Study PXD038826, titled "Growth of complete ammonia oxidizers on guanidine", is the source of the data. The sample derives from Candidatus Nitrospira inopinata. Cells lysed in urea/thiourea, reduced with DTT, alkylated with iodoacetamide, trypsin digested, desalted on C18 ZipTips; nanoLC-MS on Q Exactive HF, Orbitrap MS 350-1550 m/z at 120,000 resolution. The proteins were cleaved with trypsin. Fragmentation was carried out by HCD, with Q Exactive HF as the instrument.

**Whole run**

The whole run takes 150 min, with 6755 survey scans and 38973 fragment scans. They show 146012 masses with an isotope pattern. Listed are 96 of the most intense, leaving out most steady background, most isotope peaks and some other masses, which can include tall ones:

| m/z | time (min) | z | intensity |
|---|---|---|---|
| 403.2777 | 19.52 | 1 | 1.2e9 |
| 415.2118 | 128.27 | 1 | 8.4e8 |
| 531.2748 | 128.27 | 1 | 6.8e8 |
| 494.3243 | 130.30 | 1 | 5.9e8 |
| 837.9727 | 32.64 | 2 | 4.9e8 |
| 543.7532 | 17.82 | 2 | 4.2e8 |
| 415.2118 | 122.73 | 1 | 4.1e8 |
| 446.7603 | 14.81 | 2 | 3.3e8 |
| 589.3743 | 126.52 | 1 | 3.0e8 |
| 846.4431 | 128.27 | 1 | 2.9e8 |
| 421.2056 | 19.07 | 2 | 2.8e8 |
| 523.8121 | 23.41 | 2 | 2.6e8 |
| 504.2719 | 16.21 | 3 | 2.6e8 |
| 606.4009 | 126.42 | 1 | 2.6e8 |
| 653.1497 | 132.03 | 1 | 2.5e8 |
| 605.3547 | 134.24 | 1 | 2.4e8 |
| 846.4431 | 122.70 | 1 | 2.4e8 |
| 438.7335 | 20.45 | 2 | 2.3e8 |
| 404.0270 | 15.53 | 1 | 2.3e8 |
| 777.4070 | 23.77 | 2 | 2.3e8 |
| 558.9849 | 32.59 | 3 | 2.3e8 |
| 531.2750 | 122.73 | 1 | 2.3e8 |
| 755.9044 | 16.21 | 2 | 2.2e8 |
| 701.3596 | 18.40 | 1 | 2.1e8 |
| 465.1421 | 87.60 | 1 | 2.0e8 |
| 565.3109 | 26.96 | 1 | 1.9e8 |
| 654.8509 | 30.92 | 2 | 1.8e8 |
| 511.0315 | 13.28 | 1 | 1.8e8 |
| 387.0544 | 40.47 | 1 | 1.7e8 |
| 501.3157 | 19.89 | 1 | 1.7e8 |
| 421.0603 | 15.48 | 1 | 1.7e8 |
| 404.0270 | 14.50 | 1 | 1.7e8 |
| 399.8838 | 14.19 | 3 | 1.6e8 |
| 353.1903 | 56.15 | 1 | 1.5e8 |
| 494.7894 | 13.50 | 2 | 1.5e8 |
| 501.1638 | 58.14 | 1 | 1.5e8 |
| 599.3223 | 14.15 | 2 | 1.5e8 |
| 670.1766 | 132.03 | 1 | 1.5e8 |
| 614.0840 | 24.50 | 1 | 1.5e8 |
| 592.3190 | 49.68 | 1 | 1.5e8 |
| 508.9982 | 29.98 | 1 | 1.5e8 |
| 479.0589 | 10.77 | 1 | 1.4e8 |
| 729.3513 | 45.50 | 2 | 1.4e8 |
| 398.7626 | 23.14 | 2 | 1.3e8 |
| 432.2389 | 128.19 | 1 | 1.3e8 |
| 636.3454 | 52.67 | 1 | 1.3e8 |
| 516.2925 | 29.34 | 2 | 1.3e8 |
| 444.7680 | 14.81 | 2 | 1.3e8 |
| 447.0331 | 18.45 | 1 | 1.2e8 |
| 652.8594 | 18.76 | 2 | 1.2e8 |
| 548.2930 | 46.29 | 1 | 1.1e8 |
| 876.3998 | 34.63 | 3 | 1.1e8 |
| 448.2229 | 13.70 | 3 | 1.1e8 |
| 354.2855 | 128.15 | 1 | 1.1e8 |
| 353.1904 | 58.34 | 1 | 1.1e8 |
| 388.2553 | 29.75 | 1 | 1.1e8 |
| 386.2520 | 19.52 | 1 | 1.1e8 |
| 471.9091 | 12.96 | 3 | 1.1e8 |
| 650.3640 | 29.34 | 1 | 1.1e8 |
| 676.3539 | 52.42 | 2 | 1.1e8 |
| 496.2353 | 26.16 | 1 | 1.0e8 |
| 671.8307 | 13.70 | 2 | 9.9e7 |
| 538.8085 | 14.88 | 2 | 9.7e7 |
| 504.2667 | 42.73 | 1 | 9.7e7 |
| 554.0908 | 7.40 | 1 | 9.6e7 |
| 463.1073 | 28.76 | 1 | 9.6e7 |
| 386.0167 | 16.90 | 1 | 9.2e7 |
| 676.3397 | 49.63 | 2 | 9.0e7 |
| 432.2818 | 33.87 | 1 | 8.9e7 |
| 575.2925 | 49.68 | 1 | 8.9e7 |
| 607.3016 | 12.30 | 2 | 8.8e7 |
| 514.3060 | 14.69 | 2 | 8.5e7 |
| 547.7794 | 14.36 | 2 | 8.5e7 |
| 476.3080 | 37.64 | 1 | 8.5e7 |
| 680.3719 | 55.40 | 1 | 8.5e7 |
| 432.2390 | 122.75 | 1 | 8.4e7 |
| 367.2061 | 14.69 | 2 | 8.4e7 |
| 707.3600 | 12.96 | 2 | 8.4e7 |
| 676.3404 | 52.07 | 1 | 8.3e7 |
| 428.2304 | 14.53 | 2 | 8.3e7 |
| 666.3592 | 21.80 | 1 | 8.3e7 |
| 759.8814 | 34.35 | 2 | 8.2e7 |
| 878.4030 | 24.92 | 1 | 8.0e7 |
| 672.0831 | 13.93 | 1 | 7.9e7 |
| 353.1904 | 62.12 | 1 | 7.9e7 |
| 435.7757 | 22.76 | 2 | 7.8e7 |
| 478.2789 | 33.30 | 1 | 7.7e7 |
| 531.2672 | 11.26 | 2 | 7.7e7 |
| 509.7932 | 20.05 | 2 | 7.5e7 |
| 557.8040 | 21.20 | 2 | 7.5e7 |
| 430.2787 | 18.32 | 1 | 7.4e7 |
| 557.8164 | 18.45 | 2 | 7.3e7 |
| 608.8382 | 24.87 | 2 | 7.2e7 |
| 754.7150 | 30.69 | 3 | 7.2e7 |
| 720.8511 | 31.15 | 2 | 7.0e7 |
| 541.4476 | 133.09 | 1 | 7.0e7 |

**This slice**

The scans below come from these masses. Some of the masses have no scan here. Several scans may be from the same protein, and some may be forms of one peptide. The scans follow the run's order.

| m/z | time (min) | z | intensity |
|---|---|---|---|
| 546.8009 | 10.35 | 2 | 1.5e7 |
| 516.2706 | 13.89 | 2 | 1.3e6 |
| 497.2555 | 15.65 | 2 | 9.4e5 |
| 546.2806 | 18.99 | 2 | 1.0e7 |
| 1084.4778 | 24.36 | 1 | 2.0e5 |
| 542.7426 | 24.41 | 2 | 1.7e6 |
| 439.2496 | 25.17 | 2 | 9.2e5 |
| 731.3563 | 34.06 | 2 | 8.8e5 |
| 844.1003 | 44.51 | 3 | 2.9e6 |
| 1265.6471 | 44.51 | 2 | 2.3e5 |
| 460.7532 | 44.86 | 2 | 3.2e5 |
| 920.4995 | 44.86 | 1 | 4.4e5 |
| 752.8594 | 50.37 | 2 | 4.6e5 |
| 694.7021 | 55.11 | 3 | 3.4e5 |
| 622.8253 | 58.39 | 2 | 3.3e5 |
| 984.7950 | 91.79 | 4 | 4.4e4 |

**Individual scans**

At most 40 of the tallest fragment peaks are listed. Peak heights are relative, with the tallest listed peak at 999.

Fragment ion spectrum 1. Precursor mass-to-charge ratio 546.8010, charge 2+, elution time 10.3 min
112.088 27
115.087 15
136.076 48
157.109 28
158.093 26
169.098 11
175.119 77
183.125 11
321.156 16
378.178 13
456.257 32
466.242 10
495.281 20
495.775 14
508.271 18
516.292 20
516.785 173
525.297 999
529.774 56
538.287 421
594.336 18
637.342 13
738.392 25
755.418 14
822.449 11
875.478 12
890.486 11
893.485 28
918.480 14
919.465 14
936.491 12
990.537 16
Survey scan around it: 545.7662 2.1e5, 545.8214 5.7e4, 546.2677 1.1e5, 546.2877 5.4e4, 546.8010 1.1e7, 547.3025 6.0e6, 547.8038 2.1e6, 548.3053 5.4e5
Matched peaks: 112.088 = imm. R-NH3; 136.076 = imm. Y; 157.109 = y1-H2O; 158.093 = y1-NH3; 175.119 = y1; 321.156 = y2-NH3; 378.178 = y3-NH3; 456.257 = b4; 466.242 = y4; 538.287 = p-NH3++; 637.342 = y5; 738.392 = b7-NH3; 755.418 = b7; 890.486 = a8; 918.480 = b8; 919.465 = y8-NH3; 936.491 = y8
Call: RAVEK(+43.01)AGYR
Assignment confidence: likely

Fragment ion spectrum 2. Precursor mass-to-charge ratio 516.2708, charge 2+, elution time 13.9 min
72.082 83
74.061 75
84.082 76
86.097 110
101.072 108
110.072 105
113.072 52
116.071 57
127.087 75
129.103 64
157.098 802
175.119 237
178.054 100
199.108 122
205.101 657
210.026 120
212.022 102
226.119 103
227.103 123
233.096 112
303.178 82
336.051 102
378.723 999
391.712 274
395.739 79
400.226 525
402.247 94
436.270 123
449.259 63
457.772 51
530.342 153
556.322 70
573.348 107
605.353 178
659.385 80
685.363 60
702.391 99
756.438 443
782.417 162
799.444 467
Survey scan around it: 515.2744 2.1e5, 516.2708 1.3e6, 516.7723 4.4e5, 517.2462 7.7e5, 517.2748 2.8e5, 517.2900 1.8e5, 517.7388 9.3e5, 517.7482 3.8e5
Matched peaks: 72.082 = imm. V; 74.061 = a1; 101.072 = imm. Q; 175.119 = y1; 199.108 = internal PE-CO; 205.101 = a2; 227.103 = internal PE; 233.096 = b2; 303.178 = y2; 391.712 = y6-NH3++; 400.226 = y6++; 402.247 = y3; 556.322 = y4-NH3; 573.348 = y4; 685.363 = y5-NH3; 702.391 = y5; 782.417 = y6-NH3; 799.444 = y6
Call: TMPEK(+43.01)VQR
Assignment confidence: probable

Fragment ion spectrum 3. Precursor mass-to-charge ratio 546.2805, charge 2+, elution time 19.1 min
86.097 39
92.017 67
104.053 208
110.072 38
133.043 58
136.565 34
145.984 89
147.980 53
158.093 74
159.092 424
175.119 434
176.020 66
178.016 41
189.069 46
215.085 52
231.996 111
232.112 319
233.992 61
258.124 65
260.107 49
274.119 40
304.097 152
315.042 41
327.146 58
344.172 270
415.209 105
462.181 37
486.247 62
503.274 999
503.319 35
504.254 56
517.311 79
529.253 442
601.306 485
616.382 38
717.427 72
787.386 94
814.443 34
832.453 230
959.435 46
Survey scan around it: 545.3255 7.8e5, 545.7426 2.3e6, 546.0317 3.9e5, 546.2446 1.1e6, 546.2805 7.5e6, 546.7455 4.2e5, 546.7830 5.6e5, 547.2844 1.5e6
Matched peaks: 86.097 = imm. L/I; 133.043 = a1; 158.093 = y1-NH3; 175.119 = y1; 232.112 = a2; 260.107 = b2; 517.311 = y4; 616.382 = y5; 717.427 = y6; 814.443 = y7-H2O; 832.453 = y7
Call: C(+57.02)VDTVTLQR
Assignment confidence: confident

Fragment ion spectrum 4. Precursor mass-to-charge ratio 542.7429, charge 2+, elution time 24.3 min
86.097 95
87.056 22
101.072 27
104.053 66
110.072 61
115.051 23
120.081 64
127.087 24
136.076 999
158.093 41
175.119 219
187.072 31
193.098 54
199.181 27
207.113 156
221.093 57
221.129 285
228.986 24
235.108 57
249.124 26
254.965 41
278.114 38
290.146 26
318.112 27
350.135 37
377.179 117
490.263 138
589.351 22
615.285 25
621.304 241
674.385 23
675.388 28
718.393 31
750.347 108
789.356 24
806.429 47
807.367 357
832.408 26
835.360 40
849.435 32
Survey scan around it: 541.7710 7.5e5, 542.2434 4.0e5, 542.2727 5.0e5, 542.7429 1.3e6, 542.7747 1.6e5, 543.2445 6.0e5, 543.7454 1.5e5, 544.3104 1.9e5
Matched peaks: 86.097 = imm. L/I; 87.056 = a2; 104.053 = imm. M; 115.051 = b2; 136.076 = imm. Y; 158.093 = y1-NH3; 175.119 = y1; 187.072 = internal GE; 193.098 = internal GY-CO; 221.093 = internal GY; 278.114 = b3; 290.146 = y2; 318.112 = internal GEM; 350.135 = internal YGE; 377.179 = y3; 490.263 = y4; 621.304 = y5; 750.347 = y6; 789.356 = y7-H2O; 807.367 = y7
Call: GGYGEMLSDR
Assignment confidence: confident

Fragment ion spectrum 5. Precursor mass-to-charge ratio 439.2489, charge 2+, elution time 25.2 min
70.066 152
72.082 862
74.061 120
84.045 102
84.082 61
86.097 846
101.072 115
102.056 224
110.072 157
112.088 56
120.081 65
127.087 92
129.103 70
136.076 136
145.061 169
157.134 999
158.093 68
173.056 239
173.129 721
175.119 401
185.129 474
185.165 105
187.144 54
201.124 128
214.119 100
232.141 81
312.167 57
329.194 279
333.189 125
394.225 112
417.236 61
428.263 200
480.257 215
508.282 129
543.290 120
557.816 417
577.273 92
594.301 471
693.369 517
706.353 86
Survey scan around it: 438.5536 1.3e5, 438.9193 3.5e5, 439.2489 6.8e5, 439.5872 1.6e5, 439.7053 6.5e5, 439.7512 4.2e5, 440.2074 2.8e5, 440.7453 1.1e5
Matched peaks: 72.082 = imm. V; 74.061 = imm. T; 86.097 = imm. L/I; 112.088 = imm. R-NH3; 120.081 = imm. F; 157.134 = a2; 158.093 = y1-NH3; 175.119 = y1; 185.129 = b2; 214.119 = internal VN; 232.141 = y2; 333.189 = y3; 480.257 = y4; 577.273 = y5-NH3; 594.301 = y5; 693.369 = y6
Call: AIVNFTGR
Assignment confidence: confident

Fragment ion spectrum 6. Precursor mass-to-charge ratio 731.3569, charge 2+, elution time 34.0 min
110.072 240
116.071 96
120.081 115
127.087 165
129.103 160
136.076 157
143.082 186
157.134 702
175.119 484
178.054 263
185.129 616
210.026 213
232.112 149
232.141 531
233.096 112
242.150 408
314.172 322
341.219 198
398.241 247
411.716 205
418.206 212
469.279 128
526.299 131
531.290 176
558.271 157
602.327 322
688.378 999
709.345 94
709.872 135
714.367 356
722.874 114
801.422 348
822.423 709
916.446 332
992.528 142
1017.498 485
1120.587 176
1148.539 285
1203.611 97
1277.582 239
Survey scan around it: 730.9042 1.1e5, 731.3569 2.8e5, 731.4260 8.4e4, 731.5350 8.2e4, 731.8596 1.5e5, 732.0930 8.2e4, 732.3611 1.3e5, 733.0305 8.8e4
Matched peaks: 157.134 = a2; 175.119 = y1; 185.129 = b2; 232.141 = y2; 233.096 = internal MT; 314.172 = b3; 418.206 = y4; 531.290 = y5; 602.327 = y6; 801.422 = y8; 916.446 = y9; 1017.498 = y10; 1148.539 = y11; 1277.582 = y12
Call: AIEMTDAQALADGR
Assignment confidence: confident

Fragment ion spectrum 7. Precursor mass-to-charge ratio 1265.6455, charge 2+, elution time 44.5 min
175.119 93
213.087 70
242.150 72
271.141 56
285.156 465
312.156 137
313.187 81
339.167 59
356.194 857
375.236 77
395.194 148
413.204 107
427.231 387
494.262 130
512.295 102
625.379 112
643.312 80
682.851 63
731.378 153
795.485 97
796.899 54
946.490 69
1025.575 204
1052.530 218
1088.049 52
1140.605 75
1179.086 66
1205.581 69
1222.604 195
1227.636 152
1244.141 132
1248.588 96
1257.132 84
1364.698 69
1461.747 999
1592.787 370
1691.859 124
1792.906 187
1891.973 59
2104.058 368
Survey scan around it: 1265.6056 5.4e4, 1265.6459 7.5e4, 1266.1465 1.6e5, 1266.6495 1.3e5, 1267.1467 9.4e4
Matched peaks: 175.119 = y1; 213.087 = internal PD; 271.141 = internal QAA; 285.156 = b2; 312.156 = internal PDV; 339.167 = b3-NH3; 356.194 = b3; 375.236 = y3; 413.204 = internal PDVT; 427.231 = b4; 512.295 = y4; 625.379 = y5; 643.312 = internal PDVTVM; 682.851 = y12++; 731.378 = y13++; 795.485 = y7; 796.899 = y14++; 946.490 = y17++; 1025.575 = y9; 1052.530 = y19++; 1088.049 = y20++; 1140.605 = y10; 1179.086 = y22-NH3++; 1227.636 = y11; 1257.132 = p-NH3++; 1364.698 = y12; 1461.747 = y13; 1592.787 = y14; 1691.859 = y15; 1792.906 = y16; 1891.973 = y17; 2104.058 = y19
Call: (+43.01)-LQAAPDVTVMPHSDTEAVIHTVR
Assignment confidence: probable

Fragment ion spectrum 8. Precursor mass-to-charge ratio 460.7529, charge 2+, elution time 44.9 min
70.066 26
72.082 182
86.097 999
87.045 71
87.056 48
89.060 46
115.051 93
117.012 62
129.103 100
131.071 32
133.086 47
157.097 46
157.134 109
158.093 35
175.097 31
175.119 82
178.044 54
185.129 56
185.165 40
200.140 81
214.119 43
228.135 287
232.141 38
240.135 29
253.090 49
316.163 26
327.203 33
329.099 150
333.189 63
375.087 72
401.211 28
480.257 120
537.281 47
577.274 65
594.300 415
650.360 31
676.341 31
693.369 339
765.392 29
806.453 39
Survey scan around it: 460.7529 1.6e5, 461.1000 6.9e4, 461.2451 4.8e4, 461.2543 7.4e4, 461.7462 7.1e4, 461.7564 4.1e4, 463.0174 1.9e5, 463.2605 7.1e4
Relative to scan 5, the neutral mass is about 43.01 Da heavier. Recurring here: that scan's y1, y2, y3, y4, y5 and y6. Shifted by that mass: scan 5's b2 to 228.135.
Matched peaks: 72.082 = imm. V; 86.097 = imm. L/I; 87.056 = a1; 115.051 = b1; 158.093 = y1-NH3; 175.119 = y1; 200.140 = a2; 214.119 = internal VN; 228.135 = b2; 232.141 = y2; 316.163 = y3-NH3; 327.203 = b3; 333.189 = y3; 480.257 = y4; 577.274 = y5-NH3; 594.300 = y5; 676.341 = y6-NH3; 693.369 = y6; 806.453 = y7
Call: (+43.01)-AIVNFTGR
Assignment confidence: probable

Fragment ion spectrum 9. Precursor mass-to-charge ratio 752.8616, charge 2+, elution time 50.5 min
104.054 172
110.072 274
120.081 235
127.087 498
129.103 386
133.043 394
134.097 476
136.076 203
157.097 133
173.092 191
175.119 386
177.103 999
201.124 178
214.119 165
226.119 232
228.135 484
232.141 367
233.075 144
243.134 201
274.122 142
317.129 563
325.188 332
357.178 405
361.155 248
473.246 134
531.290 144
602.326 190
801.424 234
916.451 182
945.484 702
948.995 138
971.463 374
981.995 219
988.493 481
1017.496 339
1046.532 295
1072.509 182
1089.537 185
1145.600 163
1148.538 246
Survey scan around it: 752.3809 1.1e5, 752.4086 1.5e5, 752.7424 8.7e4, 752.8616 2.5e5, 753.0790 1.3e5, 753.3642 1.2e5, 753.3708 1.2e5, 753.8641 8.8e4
Compared with scan 6, this peptide measures about 43.01 Da heavier. Shared peaks include scan 6's y1, y2, y5, y6, y8, y9, y10 and y11. Moved by the same mass: that scan's b2 to 228.135, b3 to 357.178.
Matched peaks: 104.054 = imm. M; 175.119 = y1; 228.135 = b2; 232.141 = y2; 357.178 = b3; 531.290 = y5; 602.326 = y6; 801.424 = y8; 916.451 = y9; 1017.496 = y10; 1148.538 = y11
Call: (+43.01)-AIEMTDAQALADGR
Assignment confidence: probable

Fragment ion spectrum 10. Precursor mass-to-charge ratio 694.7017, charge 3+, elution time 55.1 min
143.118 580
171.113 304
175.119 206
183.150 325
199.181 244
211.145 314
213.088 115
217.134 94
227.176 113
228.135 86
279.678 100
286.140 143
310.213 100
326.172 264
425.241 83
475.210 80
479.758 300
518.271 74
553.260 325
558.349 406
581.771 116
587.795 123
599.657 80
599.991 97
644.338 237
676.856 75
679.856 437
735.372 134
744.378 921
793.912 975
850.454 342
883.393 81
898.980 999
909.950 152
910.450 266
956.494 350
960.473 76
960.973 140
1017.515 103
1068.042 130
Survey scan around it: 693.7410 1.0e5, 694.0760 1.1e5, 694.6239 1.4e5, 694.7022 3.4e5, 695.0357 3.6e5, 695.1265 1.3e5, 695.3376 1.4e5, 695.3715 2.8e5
Matched peaks: 143.118 = a2; 171.113 = b2; 175.119 = y1; 183.150 = internal PL-CO; 211.145 = internal PL; 213.088 = internal DP; 279.678 = y4++; 286.140 = b3; 310.213 = internal PLV; 326.172 = internal DPL; 425.241 = internal VDPL; 479.758 = y8++; 558.349 = y4; 587.795 = y10++; 599.657 = y16+++; 599.991 = y16+++ isotope; 644.338 = y11++; 679.856 = y12++; 735.372 = y13-H2O++; 744.378 = y13++; 793.912 = y14++; 850.454 = y15++; 898.980 = y16++; 956.494 = y17++
Call: AVDPLVEALTDEVGDVRQR
Assignment confidence: confident

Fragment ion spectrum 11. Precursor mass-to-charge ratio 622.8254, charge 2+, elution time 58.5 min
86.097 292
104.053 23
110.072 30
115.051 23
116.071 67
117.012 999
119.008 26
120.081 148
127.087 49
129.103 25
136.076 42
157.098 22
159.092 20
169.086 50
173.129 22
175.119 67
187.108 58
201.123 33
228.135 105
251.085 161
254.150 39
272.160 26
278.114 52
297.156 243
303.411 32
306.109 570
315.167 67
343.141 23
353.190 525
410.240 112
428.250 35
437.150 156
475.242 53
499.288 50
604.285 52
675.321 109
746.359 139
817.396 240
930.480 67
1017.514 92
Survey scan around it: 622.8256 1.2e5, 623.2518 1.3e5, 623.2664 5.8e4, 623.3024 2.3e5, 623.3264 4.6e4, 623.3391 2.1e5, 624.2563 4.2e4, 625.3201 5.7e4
Matched peaks: 86.097 = imm. L/I; 115.051 = b1; 159.092 = imm. W; 175.119 = y1; 228.135 = b2; 254.150 = internal SLA-H2O; 272.160 = internal SLA; 297.156 = b3-H2O; 315.167 = b3; 410.240 = b4-H2O; 428.250 = b4; 475.242 = y3; 499.288 = b5; 604.285 = y4; 675.321 = y5; 746.359 = y6; 817.396 = y7; 930.480 = y8; 1017.514 = y9
Call: (+43.01)-AISLAAAEWNR
Assignment confidence: probable

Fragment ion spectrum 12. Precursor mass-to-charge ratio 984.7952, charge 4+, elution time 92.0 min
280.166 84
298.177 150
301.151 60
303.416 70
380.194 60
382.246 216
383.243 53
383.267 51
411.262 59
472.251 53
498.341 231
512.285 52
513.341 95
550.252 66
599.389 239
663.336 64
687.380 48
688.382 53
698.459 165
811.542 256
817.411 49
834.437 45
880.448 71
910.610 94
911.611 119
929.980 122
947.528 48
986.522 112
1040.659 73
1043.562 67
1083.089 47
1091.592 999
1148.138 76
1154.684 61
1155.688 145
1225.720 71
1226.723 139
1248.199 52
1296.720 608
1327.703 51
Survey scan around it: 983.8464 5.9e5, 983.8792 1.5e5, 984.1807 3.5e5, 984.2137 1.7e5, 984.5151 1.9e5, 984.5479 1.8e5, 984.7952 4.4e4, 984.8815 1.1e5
Matched peaks: 280.166 = internal PSL-H2O; 298.177 = internal PSL; 411.262 = internal PSLI; 550.252 = b5; 663.336 = b6; 817.411 = b7-NH3; 834.437 = b7; 880.448 = y15++; 929.980 = y16++; 947.528 = b8; 986.522 = y17++; 1043.562 = b10-H2O; 1083.089 = y19-NH3++; 1091.592 = y19++; 1148.138 = y20++; 1248.199 = y22++; 1296.720 = y23++; 1327.703 = b13-NH3
Call: AYDSLIK(+43.01)IGGPSVPSLIPLLVSEEDEIRQAATEILR
Assignment confidence: possible

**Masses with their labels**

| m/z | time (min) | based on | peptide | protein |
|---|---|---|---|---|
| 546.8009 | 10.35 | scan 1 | RAVEK(+43.01)AGYR (uncertain) | Hemerythrin-like domain-containing protein (A0A0S4KLA6), if the peptide is right |
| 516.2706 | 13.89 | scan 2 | TMPEK(+43.01)VQR | Uncharacterized protein (A0A0S4L1Z9) |
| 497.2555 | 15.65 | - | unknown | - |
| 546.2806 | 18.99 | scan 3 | C(+57.02)VDTVTLQR | Uncharacterized protein (A0A0S4L1Z9) |
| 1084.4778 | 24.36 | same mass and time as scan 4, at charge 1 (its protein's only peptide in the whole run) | GGYGEMLSDR | Outer membrane protein beta-barrel domain-containing protein (A0A0S4KRA7) (rests on one peptide) |
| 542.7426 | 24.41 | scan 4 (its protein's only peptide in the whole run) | GGYGEMLSDR | Outer membrane protein beta-barrel domain-containing protein (A0A0S4KRA7) (rests on one peptide) |
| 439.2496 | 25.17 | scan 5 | AIVNFTGR | Uncharacterized protein (A0A0S4KRE2) |
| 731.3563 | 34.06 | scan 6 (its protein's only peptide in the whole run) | AIEMTDAQALADGR | Putative Peptidase S49, signal peptide peptidase SppA (A0A0S4KP95) (rests on one peptide) |
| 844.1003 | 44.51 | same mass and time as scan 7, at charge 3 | (+43.01)-LQAAPDVTVMPHSDTEAVIHTVR | Hemerythrin-like domain-containing protein (A0A0S4KLA6) |
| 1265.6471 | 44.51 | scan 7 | (+43.01)-LQAAPDVTVMPHSDTEAVIHTVR | Hemerythrin-like domain-containing protein (A0A0S4KLA6) |
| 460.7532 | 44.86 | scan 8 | (+43.01)-AIVNFTGR | Uncharacterized protein (A0A0S4KRE2) |
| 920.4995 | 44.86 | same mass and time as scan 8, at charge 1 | (+43.01)-AIVNFTGR | Uncharacterized protein (A0A0S4KRE2) |
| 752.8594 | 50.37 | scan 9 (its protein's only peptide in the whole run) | (+43.01)-AIEMTDAQALADGR | Putative Peptidase S49, signal peptide peptidase SppA (A0A0S4KP95) (rests on one peptide) |
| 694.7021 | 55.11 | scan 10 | AVDPLVEALTDEVGDVRQR | HEAT repeat domain-containing protein (A0A0S4KN01) |
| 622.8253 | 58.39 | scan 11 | (+43.01)-AISLAAAEWNR | Uncharacterized protein (A0A0S4KRE2) |
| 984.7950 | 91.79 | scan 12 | AYDSLIK(+43.01)IGGPSVPSLIPLLVSEEDEIRQAATEILR (only a guess) | HEAT repeat domain-containing protein (A0A0S4KN01), if the peptide is right |

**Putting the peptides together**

- Scans 2 and 3: 2 peptides of Uncharacterized protein (NITINOP_3062, A0A0S4L1Z9, Candidatus Nitrospira). These scans cover residues 71-87 of its 92 residues.
- Scans 5, 8 and 11: 2 peptides of Uncharacterized protein (NITINOP_1606, A0A0S4KRE2, Candidatus Nitrospira). These scans cover residues 78-88 and 129-136 of its 317 residues.